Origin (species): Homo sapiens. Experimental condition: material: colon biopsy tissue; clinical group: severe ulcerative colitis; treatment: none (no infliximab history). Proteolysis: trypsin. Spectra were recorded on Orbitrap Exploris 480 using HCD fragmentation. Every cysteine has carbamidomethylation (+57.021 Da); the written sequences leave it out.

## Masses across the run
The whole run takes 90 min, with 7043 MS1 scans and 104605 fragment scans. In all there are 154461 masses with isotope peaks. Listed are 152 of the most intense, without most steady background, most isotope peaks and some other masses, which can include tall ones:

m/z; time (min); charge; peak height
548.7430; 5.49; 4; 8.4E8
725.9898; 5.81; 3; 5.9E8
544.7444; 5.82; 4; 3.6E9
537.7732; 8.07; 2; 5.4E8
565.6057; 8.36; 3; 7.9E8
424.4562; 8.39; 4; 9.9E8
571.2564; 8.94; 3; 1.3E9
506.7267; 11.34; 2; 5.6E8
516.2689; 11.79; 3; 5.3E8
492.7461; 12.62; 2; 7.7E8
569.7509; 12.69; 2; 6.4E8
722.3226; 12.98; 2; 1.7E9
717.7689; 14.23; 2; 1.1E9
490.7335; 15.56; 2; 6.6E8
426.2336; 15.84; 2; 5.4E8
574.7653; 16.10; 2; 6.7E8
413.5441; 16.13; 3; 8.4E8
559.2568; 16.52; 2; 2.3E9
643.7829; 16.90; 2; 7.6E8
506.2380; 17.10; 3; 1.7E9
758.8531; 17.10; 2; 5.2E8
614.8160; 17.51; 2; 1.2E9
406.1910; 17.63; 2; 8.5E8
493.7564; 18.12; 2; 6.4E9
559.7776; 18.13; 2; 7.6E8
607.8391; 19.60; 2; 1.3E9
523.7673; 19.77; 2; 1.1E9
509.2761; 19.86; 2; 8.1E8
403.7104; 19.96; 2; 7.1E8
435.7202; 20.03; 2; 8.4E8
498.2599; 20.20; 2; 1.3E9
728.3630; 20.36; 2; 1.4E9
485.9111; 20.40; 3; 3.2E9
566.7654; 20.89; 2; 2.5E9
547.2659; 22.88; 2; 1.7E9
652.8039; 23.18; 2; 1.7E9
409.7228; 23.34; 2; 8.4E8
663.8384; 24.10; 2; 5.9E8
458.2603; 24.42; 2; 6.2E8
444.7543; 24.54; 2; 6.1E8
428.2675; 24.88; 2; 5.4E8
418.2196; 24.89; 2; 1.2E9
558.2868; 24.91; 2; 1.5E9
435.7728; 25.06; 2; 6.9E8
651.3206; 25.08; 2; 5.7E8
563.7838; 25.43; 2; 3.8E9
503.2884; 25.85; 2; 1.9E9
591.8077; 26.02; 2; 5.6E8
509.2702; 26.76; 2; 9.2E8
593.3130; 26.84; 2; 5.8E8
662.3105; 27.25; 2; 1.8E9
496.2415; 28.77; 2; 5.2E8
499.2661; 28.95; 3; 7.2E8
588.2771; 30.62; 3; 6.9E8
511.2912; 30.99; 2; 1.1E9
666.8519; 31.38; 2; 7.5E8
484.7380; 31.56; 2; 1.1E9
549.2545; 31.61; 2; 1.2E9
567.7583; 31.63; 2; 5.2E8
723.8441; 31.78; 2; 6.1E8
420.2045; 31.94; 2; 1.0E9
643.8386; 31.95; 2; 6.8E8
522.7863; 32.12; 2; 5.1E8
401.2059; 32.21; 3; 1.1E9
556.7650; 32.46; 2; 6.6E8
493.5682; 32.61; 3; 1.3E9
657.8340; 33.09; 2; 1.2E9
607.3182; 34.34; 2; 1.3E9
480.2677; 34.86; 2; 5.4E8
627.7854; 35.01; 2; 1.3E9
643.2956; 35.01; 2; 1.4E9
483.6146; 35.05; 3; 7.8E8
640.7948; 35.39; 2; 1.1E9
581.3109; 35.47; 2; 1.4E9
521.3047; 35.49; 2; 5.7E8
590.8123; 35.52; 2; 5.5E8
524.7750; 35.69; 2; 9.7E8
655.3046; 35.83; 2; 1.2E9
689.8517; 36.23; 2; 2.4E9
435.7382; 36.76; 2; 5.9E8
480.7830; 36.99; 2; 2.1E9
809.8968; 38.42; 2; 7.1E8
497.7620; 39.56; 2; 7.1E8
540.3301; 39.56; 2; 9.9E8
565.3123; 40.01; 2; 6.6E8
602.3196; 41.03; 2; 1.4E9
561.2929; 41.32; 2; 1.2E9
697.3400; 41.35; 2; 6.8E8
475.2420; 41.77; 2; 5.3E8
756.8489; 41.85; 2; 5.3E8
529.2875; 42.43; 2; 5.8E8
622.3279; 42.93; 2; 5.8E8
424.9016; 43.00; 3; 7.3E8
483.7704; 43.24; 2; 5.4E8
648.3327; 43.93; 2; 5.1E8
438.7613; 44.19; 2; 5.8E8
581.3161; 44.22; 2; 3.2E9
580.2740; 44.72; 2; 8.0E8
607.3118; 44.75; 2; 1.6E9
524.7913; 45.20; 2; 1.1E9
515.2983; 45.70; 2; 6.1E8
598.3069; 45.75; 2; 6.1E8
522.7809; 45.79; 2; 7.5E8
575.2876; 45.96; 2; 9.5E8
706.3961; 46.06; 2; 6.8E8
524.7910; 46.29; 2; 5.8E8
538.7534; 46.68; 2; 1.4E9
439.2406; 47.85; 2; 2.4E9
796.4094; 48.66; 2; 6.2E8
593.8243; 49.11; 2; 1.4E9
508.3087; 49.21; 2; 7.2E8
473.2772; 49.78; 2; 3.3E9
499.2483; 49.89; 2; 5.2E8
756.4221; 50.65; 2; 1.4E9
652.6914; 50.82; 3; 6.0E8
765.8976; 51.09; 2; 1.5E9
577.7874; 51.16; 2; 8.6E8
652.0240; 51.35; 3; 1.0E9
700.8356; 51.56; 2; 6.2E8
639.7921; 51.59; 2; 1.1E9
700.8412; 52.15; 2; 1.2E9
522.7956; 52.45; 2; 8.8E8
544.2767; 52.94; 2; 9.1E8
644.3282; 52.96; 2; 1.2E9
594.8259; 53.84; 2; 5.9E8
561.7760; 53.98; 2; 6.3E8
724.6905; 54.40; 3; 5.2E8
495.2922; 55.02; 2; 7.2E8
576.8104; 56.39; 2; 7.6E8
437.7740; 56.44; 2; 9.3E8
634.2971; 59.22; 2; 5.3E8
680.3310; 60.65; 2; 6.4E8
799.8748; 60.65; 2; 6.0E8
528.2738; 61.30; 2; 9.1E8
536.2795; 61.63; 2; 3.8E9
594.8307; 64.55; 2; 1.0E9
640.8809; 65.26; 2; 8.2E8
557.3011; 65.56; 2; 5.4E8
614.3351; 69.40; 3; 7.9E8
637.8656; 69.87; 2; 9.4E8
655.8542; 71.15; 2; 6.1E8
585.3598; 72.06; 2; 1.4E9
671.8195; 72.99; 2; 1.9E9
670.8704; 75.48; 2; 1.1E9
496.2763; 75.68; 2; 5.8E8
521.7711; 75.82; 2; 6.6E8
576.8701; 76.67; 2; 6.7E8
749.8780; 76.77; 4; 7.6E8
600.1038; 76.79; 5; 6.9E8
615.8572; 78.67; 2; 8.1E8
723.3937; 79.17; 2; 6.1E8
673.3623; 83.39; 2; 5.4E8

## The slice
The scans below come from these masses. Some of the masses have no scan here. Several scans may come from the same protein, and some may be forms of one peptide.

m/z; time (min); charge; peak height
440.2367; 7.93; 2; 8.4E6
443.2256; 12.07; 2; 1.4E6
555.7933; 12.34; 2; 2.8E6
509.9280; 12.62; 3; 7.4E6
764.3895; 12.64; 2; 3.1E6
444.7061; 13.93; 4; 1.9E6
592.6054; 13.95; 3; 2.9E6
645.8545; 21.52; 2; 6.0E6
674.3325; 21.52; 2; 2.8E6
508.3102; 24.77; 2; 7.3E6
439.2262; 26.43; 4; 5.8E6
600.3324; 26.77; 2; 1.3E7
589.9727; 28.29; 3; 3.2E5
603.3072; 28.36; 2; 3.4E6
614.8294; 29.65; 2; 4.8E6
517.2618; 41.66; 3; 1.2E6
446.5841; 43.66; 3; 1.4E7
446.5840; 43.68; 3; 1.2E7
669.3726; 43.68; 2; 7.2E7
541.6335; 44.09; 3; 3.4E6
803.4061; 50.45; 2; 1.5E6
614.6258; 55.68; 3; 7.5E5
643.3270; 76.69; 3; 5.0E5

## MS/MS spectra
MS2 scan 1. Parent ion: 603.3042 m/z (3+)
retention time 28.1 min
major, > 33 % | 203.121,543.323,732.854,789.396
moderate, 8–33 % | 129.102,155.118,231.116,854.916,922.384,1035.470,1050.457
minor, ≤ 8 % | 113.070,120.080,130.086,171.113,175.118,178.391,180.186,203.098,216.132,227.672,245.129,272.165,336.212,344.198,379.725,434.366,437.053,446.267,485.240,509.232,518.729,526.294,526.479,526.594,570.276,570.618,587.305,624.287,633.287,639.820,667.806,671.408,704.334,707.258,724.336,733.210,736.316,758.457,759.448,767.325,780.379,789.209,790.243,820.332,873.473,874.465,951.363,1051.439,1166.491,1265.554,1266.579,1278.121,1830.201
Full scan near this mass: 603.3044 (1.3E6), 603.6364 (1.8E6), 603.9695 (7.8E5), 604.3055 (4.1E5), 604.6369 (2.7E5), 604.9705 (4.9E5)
Candidates, best first:
- VMLGETNPADSKPGTIR with a sodium ion in place of a proton (+21.982 Da) (unlocalised) [fairly confident, 90%]
Protein: Isoform 3 of Nucleoside diphosphate kinase B (NME2, P22392-2) (or a close relative)
Assigned peaks:
y15++: 789.396
y5+: 543.323
a2+: 203.121
y14++: 732.854
y16++: 854.916
b2+: 231.116
b10+: 1050.457
y8+: 873.473
y7+: 758.457
y5++: 272.165
y7++: 379.725
y15-H2O++: 780.379
b7+: 767.325
y1+: 175.118
int SK: 216.132
y16+++: 570.276
y13++: 704.334
y14-NH3++: 724.336
y6++: 336.212
y4+: 446.267
b3+: 344.198
b12++: 633.287
b12-H2O++: 624.287
y5-NH3+: 526.294
int ML: 245.129
y6+: 671.408
int LG: 171.113

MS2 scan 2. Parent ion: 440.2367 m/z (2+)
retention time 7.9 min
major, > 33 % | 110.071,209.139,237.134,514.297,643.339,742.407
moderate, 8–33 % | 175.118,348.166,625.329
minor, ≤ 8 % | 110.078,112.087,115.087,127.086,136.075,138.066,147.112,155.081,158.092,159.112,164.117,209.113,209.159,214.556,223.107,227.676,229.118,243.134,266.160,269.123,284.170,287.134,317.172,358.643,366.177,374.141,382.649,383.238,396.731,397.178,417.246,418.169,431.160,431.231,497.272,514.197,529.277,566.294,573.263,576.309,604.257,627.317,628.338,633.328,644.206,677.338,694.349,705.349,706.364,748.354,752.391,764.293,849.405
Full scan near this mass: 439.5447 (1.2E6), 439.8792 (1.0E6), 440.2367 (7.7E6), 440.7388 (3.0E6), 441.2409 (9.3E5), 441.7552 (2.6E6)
Candidates, best first:
- HVEPLER [confident, 99%]
Protein: Serpin H1 (SERPINH1, P50454)
Assigned peaks:
y5+: 643.339
immonium H: 110.071
y6+: 742.407
a2+: 209.139
y4+: 514.297
b2+: 237.134
y1+: 175.118
b3-H2O+: 348.166
y5-H2O+: 625.329
b3+: 366.177
y4-NH3+: 497.272
b5+: 576.309
parent-H2O++: 431.231
b6+: 705.349
y2-NH3+: 287.134
y1-NH3+: 158.092
y3+: 417.246
immonium R-NH3: 112.087
int LE: 243.134
int VE: 229.118

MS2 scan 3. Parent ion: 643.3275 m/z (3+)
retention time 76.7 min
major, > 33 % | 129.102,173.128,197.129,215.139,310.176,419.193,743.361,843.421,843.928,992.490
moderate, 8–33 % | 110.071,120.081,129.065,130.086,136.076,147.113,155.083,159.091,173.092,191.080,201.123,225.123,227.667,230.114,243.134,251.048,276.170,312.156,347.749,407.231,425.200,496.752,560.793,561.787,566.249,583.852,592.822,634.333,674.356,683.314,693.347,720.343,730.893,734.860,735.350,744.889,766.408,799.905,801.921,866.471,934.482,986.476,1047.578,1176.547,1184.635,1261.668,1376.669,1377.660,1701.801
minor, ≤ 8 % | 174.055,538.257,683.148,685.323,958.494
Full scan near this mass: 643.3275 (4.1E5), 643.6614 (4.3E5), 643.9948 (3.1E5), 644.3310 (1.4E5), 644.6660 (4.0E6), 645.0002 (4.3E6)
Candidates, best first:
- EISLW[+31.9898]FKPEELVDYK [fairly confident, 90%]
Protein: Isoform 3 of Nucleoside diphosphate kinase B (NME2, P22392-2) (or a close relative)
Assigned peaks:
a2+: 215.139
y8+: 992.490
y1-H2O+: 129.102
y13++ isotope: 843.928
y2+: 310.176
y11++: 743.361
y13++: 843.421
int IS-CO: 173.128
int SLW[+31.9898]: 419.193
immonium W: 159.091
y6+: 766.408
y8++: 496.752
b2-H2O+: 225.123
int IS: 201.123
y12++: 799.905
immonium Y: 136.076
b3-H2O+: 312.156
int FK: 276.170
y11-NH3++: 734.860
y1+: 147.113
immonium F: 120.081
y9++: 560.793
y1-NH3+: 130.086
y3+: 425.200
b2+: 243.134
y10++: 634.333

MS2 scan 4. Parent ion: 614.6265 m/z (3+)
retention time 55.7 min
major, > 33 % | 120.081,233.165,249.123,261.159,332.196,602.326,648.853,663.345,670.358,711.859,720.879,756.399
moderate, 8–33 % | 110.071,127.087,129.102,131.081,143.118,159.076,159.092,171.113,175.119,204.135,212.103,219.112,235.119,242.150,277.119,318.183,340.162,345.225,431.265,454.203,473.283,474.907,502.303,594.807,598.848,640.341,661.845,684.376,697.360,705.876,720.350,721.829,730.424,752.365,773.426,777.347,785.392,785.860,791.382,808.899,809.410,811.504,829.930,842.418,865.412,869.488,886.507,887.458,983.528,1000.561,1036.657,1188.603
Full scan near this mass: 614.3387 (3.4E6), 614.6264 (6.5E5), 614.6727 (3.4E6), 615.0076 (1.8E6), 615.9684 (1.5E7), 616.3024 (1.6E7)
Candidates, best first:
- SALQSINEWAAQTTDGK + a sodium ion in place of a proton (+21.982 Da) (site open) [tentative, 40%]
Protein: Serpin H1 (SERPINH1, P50454), if the peptide is right
Assigned peaks:
b7-NH3+: 697.360
immonium W: 159.092
y13++: 721.829
b2+: 159.076
b8+: 865.412
y7+: 720.350
y14-NH3++: 777.347
y1-H2O+: 129.102
a2+: 131.081
y8+: 791.382
y14++: 785.860
y2+: 204.135

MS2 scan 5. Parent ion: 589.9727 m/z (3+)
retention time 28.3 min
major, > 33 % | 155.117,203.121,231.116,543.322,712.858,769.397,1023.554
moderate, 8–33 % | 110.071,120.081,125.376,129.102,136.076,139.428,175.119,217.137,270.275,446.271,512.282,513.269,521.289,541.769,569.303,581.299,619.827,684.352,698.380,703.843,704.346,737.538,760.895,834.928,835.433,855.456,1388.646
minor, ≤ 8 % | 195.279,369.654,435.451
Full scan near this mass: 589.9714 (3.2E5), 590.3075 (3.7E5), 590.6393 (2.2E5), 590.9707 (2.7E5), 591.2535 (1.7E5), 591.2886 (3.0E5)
Candidates, best first:
- VMLGETNPAD[-18.0106]SKPGTIR [tentative, 50%]
- VMLGETNPADS[-18.0106]KPGTIR [tentative, 40%]
Protein: Isoform 3 of Nucleoside diphosphate kinase B (NME2, P22392-2) (or a close relative)
Assigned peaks (first sequence):
a2+: 203.121
y15++: 769.397
y14++: 712.858
y5+: 543.322
y10+: 1023.554
b2+: 231.116
y10++: 512.282
y12++: 619.827
y13++: 684.352
y16++ isotope: 835.433
y1+: 175.119
y14-NH3++: 704.346
y11++: 569.303
y15-NH3++: 760.895
y15+++: 513.269
y16++: 834.928
y4+: 446.271
y8+: 855.456

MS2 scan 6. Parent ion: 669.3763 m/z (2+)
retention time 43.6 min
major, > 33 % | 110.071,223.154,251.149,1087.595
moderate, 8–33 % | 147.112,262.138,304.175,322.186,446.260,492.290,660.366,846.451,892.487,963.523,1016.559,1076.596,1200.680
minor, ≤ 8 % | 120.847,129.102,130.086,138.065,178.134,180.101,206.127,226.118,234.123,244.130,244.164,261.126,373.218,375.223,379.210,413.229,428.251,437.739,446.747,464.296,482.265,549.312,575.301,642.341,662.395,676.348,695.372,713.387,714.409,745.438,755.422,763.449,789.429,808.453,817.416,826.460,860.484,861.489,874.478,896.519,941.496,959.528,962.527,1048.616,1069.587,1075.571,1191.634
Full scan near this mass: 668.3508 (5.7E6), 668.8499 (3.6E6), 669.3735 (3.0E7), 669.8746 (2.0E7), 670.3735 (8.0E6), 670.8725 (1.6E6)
Candidates, best first:
- HLAGLGLTEAIDK [confident, 99%]
Protein: Serpin H1 (SERPINH1, P50454)
Assigned peaks:
y11+: 1087.595
b2+: 251.149
a2+: 223.154
immonium H: 110.071
y10+: 1016.559
y12+: 1200.680
y2+: 262.138
y8+: 846.451
b11+: 1076.596
b10+: 963.523
b3-H2O+: 304.175
parent-H2O++: 660.366
b3+: 322.186
b5+: 492.290
y4+: 446.260
y1+: 147.112
b9+: 892.487
y6+: 676.348
b7+: 662.395
b12+: 1191.634
y4-H2O+: 428.251
b9-H2O++: 437.739
y3+: 375.223
y1-H2O+: 129.102
a5+: 464.296
b8+: 763.449
b4+: 379.210
y5+: 575.301
b6+: 549.312
y1-NH3+: 130.086
b9-H2O+: 874.478
b8-H2O++: 373.218
b8-H2O+: 745.438
y7+: 789.429
y11-H2O+: 1069.587
y2-H2O+: 244.130
b10++: 482.265
a11+: 1048.616
b9++: 446.747

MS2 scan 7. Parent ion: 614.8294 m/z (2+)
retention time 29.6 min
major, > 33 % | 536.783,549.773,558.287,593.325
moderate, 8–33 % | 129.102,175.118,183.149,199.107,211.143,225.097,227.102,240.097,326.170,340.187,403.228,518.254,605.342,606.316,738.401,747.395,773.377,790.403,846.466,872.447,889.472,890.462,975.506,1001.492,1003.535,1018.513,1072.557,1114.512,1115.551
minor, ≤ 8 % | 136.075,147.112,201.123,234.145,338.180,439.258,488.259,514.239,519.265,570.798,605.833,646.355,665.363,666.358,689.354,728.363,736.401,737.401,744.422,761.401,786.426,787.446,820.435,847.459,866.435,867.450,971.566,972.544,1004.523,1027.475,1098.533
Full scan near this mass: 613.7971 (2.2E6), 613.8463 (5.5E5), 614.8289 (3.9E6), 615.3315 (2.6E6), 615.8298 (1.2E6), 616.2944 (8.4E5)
Candidates, best first:
- LPEVTK[+43.0058]DVER [fairly confident, 90%]
Protein: Serpin H1 (SERPINH1, P50454)
Assigned peaks:
y9++: 558.287
y9-NH3++: 549.773
y6+: 790.403
int PE: 227.102
y7+: 889.472
y8+: 1018.513
parent-NH3++: 606.316
b3+: 340.187
a2+: 183.149
int PEV: 326.170
y4+: 518.254
b2+: 211.143
y7-NH3+: 872.447
y8-NH3+: 1001.492
y3+: 403.228
int PE-CO: 199.107
y6-NH3+: 773.377
y1+: 175.118
y5+: 689.354
int VT: 201.123
b4+: 439.258
y9-NH3+: 1098.533

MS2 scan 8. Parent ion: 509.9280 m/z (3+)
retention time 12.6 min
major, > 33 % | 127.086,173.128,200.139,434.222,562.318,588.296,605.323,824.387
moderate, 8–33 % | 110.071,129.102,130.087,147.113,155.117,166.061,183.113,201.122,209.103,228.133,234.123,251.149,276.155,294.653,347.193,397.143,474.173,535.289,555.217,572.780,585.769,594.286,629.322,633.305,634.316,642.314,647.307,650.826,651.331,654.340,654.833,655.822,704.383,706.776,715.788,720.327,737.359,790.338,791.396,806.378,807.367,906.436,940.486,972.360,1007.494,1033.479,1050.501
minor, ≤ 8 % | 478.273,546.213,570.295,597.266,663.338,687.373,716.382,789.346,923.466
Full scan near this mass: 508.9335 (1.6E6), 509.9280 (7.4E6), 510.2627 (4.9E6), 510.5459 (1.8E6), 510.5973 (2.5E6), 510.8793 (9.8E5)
Candidates, best first:
- NIIHGSDSVK[+43.0058]SAEK [fairly confident, 90%]
Protein: Isoform 3 of Nucleoside diphosphate kinase B (NME2, P22392-2) (or a close relative)
Assigned peaks:
a2+: 200.139
y5-NH3+: 588.296
y4+: 434.222
y5+: 605.323
b8+: 824.387
b8-H2O+: 806.378
b2+: 228.133
int IH: 251.149
y11-NH3++: 585.769
y1+: 147.113
immonium H: 110.071
y1-H2O+: 129.102
y4-NH3++: 209.103
y3+: 347.193
b8-NH3+: 807.367
y10-NH3+: 1033.479
y11++: 594.286
y12-NH3++: 642.314
y12++: 650.826
b7+: 737.359
y10+: 1050.501
y5-NH3++: 294.653
y8+: 906.436
y2+: 276.155
b5+: 535.289
y6+: 704.383
b7-NH3+: 720.327
int HGSD: 397.143
y1-NH3+: 130.087
b9+: 923.466
b4+: 478.273
y6-NH3+: 687.373

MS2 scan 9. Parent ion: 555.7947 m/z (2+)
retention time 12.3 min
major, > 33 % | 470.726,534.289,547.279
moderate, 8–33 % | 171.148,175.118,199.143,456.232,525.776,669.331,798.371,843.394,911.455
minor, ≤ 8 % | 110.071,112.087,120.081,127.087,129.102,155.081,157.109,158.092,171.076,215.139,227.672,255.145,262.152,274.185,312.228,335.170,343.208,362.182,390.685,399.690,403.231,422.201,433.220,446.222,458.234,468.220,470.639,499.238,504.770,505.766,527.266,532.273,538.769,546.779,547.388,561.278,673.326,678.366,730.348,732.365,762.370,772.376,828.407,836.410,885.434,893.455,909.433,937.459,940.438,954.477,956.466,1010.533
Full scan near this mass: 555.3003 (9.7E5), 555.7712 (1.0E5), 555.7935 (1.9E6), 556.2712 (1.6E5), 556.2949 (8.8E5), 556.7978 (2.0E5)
Candidates, best first:
- RFEQK[+43.0058]GFR [leaning, 75%]
Protein: Isoform 3 of Nucleoside diphosphate kinase B (NME2, P22392-2) (or a close relative), if the peptide is right
Assigned peaks:
parent-NH3++: 547.279
y1+: 175.118
y7+: 954.477
y1-NH3+: 158.092
immonium F: 120.081
b3+: 433.220
b6-NH3+: 772.376
parent-H2O++: 546.779
immonium R-NH3: 112.087
y1-H2O+: 157.109
y7-NH3+: 937.459
b4+: 561.278
y3-NH3+: 362.182
y5+: 678.366

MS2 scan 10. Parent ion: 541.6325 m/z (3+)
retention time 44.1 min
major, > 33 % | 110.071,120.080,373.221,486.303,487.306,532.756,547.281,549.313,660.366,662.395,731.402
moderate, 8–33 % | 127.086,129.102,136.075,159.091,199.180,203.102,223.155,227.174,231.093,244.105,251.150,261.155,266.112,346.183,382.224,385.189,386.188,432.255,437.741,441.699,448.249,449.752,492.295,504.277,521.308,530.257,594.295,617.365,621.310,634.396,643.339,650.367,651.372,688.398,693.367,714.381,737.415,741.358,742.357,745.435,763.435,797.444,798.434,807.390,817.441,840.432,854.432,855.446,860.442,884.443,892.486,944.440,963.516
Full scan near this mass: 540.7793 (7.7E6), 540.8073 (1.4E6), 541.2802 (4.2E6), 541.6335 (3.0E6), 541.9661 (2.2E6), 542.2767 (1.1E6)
Relative to scan 6, this peptide measures about 285.14 Da heavier. Shared peaks include that scan's b2+, b5+, b6+, b7+, b8+, b9+ and b10+. Shifted by that mass: scan 6's y1+ to 432.255 (y3+ here), y2+ to 547.281 (y4+ here), y3+ to 660.366 (y5+ here), y4+ to 731.402 (y6+ here), y5+ to 860.442 (y7+ here).
Candidates, best first:
- HLAGLGLTEAIDK[+43.0058]NK [fairly confident, 85%]
Protein: Serpin H1 (SERPINH1, P50454)
Assigned peaks:
b6+: 549.313
b7+: 662.395
immonium H: 110.071
y4+: 547.281
y6+: 731.402
y5+: 660.366
b8-H2O++: 373.221
b9-H2O++: 437.741
b8-H2O+: 745.435
y1-H2O+: 129.102
b8++: 382.224
y6-NH3+: 714.381
b10+: 963.516
b5+: 492.295
b2+: 251.150
y7+: 860.442
b9+: 892.486
y4-NH3+: 530.257
y5-NH3+: 643.339
b8+: 763.435
a2+: 223.155
y2+: 261.155
y3+: 432.255

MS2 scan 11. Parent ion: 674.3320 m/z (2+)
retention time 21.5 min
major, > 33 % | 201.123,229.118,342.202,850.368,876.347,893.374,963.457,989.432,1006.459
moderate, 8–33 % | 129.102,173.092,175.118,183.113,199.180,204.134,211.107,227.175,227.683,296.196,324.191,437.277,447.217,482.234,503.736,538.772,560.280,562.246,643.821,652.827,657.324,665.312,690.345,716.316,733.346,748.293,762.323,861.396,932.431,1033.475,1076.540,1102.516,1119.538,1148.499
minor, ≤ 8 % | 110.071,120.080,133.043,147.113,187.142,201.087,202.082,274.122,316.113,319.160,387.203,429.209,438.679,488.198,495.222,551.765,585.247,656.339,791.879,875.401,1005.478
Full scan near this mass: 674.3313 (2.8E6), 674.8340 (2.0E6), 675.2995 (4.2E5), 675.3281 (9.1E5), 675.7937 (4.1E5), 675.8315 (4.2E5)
Candidates, best first:
- EVILCK[+43.0058]DQDGK [fairly confident, 90%]
Protein: Syntenin-1 (SDCBP, O00560)
Assigned peaks:
b2+: 229.118
a2+: 201.123
y8+: 1006.459
y7+: 893.374
y7-NH3+: 876.347
y8-NH3+: 989.432
b3+: 342.202
y5+: 562.246
y9+: 1119.538
b3-H2O+: 324.191
y6+: 733.346
b2-H2O+: 211.107
y2+: 204.134
y4+: 447.217
y9-NH3+: 1102.516
y6-NH3+: 716.316
int IL-CO: 199.180
y8++: 503.736
y1-H2O+: 129.102
b4-H2O+: 437.277
y9++: 560.280
int IL: 227.175
y3+: 319.160
y8-NH3++: 495.222
y7-NH3++: 438.679
immonium C(cam): 133.043
y1+: 147.113
y9-NH3++: 551.765
int ILC: 387.203
int LC: 274.122
y4-H2O+: 429.209

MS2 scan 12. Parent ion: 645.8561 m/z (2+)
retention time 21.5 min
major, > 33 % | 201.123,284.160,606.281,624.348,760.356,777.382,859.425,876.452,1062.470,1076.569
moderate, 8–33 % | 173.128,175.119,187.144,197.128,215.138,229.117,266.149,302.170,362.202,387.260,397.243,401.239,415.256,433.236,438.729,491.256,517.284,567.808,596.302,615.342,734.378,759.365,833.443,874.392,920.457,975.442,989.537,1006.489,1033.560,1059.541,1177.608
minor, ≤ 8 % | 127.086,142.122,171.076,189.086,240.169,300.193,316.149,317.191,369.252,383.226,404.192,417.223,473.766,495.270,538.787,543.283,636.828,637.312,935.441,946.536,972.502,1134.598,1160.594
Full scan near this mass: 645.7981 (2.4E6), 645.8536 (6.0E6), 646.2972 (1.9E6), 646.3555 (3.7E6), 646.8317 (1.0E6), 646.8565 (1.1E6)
Candidates, best first:
- ITSIVK[+43.0058]DSSAAR [fairly confident, 90%]
Protein: Syntenin-1 (SDCBP, O00560)
Assigned peaks:
int SI: 201.123
y8+: 876.452
y7+: 777.382
y6+: 606.281
b3-H2O+: 284.160
y10+: 1076.569
y8-NH3+: 859.425
y7-NH3+: 760.356
a2+: 187.144
y5+: 491.256
b2+: 215.138
y10-NH3+: 1059.541
int SI-CO: 173.128
b4-H2O+: 397.243
y7-H2O+: 759.365
b3+: 302.170
y9+: 989.537
y8++: 438.729
b2-H2O+: 197.128
y1+: 175.119
int TSIV: 401.239
a4+: 387.260
y11+: 1177.608
b4+: 415.256
y11-NH3+: 1160.594
y9-NH3+: 972.502
int TS-H2O: 171.076
int TS: 189.086
y9++: 495.270
y10++: 538.787
int SIV: 300.193
y3+: 317.191

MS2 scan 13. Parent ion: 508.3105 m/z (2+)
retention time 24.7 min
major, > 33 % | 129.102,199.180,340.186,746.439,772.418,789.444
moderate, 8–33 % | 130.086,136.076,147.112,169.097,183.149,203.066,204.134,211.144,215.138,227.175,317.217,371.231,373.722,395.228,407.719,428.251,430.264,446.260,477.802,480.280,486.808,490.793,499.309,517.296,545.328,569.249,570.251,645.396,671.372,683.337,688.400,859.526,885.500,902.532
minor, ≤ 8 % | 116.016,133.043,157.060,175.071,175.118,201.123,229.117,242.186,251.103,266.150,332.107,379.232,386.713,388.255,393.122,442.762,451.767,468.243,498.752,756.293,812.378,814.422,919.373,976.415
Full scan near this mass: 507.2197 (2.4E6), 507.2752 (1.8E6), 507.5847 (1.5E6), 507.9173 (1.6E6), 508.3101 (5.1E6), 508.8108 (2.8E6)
Candidates, best first:
- LLTK[+43.0058]EQLK [fairly confident, 90%]
Protein: Serpin H1 (SERPINH1, P50454)
Assigned peaks:
a2+: 199.180
y6+: 789.444
y6-NH3+: 772.418
y1-H2O+: 129.102
b2+: 227.175
y1+: 147.112
y4+: 517.296
y7+: 902.532
y5+: 688.400
y7-NH3+: 885.500
y1-NH3+: 130.086
parent-H2O++: 499.309
y3-NH3+: 371.231
int LT: 215.138
y6++: 395.228
y5-NH3+: 671.372
y3+: 388.255
y6-NH3++: 386.713
y7-H2O++: 442.762
y7++: 451.767
y2-H2O+: 242.186

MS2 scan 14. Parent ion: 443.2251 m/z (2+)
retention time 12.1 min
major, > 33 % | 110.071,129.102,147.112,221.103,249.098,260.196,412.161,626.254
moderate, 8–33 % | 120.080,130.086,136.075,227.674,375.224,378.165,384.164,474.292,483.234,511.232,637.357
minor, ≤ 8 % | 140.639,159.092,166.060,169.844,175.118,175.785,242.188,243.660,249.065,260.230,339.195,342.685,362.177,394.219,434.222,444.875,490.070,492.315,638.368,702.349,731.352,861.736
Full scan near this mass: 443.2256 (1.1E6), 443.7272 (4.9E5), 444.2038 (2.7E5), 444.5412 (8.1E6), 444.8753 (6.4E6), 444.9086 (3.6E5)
Candidates, best first:
- [-18.0106]-EHYVDLK [leaning, 75%]
Protein: Isoform 3 of Nucleoside diphosphate kinase B (NME2, P22392-2) (or a close relative), if the peptide is right
Assigned peaks:
b2+: 249.098
b5+: 626.254
y2+: 260.196
y1-H2O+: 129.102
y1+: 147.112
b3+: 412.161
a2+: 221.103
immonium H: 110.071
y5+: 637.357
y1-NH3+: 130.086
immonium Y: 136.075
b4+: 511.232
y4+: 474.292
int YVD: 378.165
y3+: 375.224
a4+: 483.234
a3+: 384.164
y2-H2O+: 242.188
parent-H2O++: 434.222

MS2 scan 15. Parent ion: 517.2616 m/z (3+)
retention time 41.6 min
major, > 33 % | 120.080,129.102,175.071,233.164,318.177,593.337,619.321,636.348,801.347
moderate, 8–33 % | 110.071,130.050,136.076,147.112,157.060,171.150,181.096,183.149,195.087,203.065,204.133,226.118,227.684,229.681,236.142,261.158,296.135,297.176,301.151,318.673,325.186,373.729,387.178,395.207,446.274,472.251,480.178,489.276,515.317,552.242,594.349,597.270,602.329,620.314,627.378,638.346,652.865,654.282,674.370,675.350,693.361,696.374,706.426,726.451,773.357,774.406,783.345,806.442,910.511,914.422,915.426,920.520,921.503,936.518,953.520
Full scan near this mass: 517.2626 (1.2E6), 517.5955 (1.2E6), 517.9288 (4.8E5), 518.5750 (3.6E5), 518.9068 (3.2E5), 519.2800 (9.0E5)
Candidates, best first:
- DSTGHVGFIFK[+43.0058]NGK [fairly confident, 90%]
Protein: Syntenin-1 (SDCBP, O00560)
Assigned peaks:
immonium F: 120.080
y5+: 636.348
b8+: 801.347
y1-H2O+: 129.102
a2+: 175.071
y5-NH3+: 619.321
y3+: 318.177
int FI-CO: 233.164
b7+: 654.282
y4-NH3+: 472.251
a8+: 773.357
int TGH: 296.135
y4+: 489.276
immonium H: 110.071
b2+: 203.065
y1+: 147.112
b8-H2O+: 783.345
y8+: 953.520
y3-NH3+: 301.151
int FI: 261.158
b9+ isotope: 915.426
y12++: 674.370
b9+: 914.422
y5++: 318.673
y2+: 204.133
b6+: 597.270
int GH: 195.087
b5-H2O+: 480.178

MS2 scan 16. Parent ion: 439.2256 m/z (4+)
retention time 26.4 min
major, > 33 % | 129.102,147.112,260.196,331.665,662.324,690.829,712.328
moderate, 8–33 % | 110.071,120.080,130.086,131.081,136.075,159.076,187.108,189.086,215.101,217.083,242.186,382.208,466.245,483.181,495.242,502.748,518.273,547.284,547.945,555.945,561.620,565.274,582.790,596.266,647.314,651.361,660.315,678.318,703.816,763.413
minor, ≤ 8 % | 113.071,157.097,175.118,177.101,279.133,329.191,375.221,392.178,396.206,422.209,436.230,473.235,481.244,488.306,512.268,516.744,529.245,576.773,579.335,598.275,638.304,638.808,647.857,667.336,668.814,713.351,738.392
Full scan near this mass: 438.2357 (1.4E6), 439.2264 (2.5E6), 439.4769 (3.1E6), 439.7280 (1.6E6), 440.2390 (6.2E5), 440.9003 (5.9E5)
Candidates, best first: no confident match

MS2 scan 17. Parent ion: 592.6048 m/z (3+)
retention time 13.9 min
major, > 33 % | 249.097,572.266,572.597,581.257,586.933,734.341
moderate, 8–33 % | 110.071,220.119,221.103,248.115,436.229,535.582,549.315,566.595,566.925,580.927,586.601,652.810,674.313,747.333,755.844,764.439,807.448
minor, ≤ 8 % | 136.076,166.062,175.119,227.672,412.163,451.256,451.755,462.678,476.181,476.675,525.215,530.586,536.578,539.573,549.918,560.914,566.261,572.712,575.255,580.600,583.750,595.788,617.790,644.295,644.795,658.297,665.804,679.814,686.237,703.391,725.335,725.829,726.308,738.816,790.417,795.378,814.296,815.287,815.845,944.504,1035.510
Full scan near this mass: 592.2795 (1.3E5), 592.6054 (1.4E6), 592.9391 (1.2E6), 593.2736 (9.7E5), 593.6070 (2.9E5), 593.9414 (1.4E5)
Candidates, best first:
- QHYNCEHSK[+43.0058]INFR [fairly confident, 90%]
Protein: Serpin H1 (SERPINH1, P50454)
Assigned peaks:
b2-NH3+: 249.097
parent-NH3+++: 586.933
parent-H2O+++: 586.601
immonium H: 110.071
y11++: 755.844
y6+: 807.448
y11-NH3++: 747.333
y4+: 549.315
b2-H2O+: 248.115
y3+: 436.229
y10++: 674.313
y10-NH3++: 665.804
y1+: 175.119
b3-NH3+: 412.163
b7-H2O++: 476.181
y6-NH3+: 790.417
b6-H2O+: 814.296
y7+: 944.504
y12+++: 549.918
immonium Y: 136.076
b7-NH3++: 476.675
y5-NH3+: 703.391
b5-NH3+: 686.237
b4-H2O+: 525.215

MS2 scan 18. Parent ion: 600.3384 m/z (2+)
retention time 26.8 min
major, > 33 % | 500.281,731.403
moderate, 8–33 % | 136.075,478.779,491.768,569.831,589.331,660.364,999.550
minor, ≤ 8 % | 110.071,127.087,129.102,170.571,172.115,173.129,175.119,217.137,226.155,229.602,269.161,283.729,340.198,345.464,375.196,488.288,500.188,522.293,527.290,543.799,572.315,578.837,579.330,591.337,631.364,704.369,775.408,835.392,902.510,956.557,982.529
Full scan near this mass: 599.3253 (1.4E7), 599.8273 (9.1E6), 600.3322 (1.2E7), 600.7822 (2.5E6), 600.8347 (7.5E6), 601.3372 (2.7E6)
Candidates, best first:
- LSPK[+43.0058]AATLAER [fairly confident, 90%]
Protein: Serpin H1 (SERPINH1, P50454)
Assigned peaks:
y9++: 500.281
y7+: 731.403
y9-NH3++: 491.768
y6+: 660.364
y5+: 589.331
y9+: 999.550
b5-H2O+: 522.293
int PK[+43.0058]: 269.161
y1+: 175.119
a2+: 173.129
y10++: 543.799
y9-NH3+: 982.529
y8+: 902.510
int PK[+43.0058]A: 340.198
y4+: 488.288
parent-H2O++: 591.337
y3+: 375.196

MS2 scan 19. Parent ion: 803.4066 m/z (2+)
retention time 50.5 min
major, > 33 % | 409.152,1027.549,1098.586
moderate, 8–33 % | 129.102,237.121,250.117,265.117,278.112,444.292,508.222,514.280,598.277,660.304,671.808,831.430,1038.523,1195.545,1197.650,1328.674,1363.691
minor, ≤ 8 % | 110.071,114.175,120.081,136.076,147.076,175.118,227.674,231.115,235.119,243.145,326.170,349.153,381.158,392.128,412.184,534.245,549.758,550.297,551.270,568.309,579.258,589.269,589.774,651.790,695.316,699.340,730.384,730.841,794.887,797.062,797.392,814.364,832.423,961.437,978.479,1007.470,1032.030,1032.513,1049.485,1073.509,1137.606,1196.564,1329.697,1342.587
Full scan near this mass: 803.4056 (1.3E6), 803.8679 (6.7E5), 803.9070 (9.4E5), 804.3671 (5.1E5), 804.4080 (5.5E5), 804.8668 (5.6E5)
Candidates, best first:
- NYMVAPVTGNDVGIR [confident, 99%]
Protein: Syntenin-1 (SDCBP, O00560)
Assigned peaks:
y10+: 1027.549
y11+: 1098.586
b3+: 409.152
b2+: 278.112
y12+: 1197.650
a2+: 250.117
b4+: 508.222
y10++: 514.280
y8+: 831.430
y4+: 444.292
y7+: 730.384
int MV: 231.115
a3+: 381.158
b5+: 579.258
parent-NH3++: 794.887
immonium Y: 136.076
b3-NH3+: 392.128
y1+: 175.118

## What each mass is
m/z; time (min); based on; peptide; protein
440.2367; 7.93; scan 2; HVEPLER; SERPINH1
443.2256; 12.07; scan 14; [-18.0106]-EHYVDLK (uncertain); NME2 (or a close relative), if the peptide is right
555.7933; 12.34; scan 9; RFEQK[+43.0058]GFR (uncertain); NME2 (or a close relative), if the peptide is right
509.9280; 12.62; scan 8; NIIHGSDSVK[+43.0058]SAEK; NME2 (or a close relative)
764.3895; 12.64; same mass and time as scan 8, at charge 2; NIIHGSDSVK[+43.0058]SAEK; NME2 (or a close relative)
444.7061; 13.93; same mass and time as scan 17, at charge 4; QHYNCEHSK[+43.0058]INFR; SERPINH1
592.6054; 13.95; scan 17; QHYNCEHSK[+43.0058]INFR; SERPINH1
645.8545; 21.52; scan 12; ITSIVK[+43.0058]DSSAAR; SDCBP
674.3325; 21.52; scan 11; EVILCK[+43.0058]DQDGK; SDCBP
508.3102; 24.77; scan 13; LLTK[+43.0058]EQLK; SERPINH1
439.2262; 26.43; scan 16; no label; -
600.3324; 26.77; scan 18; LSPK[+43.0058]AATLAER; SERPINH1
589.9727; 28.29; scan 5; VMLGETNPAD[-18.0106]SKPGTIR (site uncertain); NME2 (or a close relative)
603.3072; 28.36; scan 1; VMLGETNPADSKPGTIR + a sodium ion in place of a proton (+21.982 Da) (site open); NME2 (or a close relative)
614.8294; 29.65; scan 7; LPEVTK[+43.0058]DVER; SERPINH1
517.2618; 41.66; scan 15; DSTGHVGFIFK[+43.0058]NGK; SDCBP
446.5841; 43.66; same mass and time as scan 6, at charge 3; HLAGLGLTEAIDK; SERPINH1
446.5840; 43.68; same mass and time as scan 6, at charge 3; HLAGLGLTEAIDK; SERPINH1
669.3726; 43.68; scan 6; HLAGLGLTEAIDK; SERPINH1
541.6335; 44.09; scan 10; HLAGLGLTEAIDK[+43.0058]NK; SERPINH1
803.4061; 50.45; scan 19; NYMVAPVTGNDVGIR; SDCBP
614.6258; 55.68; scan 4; SALQSINEWAAQTTDGK with a sodium ion in place of a proton (+21.982 Da) (unlocalised) (only a guess); SERPINH1, if the peptide is right
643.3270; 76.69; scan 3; EISLW[+31.9898]FKPEELVDYK; NME2 (or a close relative)

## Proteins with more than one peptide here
- Scans 1, 3, 5 and 8: 3 peptides of Isoform 3 of Nucleoside diphosphate kinase B (NME2, P22392-2). These scans cover residues 89-105 and 230-258 of its 267 residues. Each could also come from a close relative. Scans 9 and 14 may belong here too.
- Scans 2, 6, 7, 10, 13, 17 and 18: 7 peptides of Serpin H1 (SERPINH1, P50454). These scans cover residues 36-46, 152-164, 185-194, 274-280, 284-291 and 320-334 of its 418 residues. Scan 4 may belong here too.
- Scans 11, 12, 15 and 19: 4 peptides of Syntenin-1 (SDCBP, O00560). These scans cover residues 90-104, 114-124 and 204-229 of its 298 residues.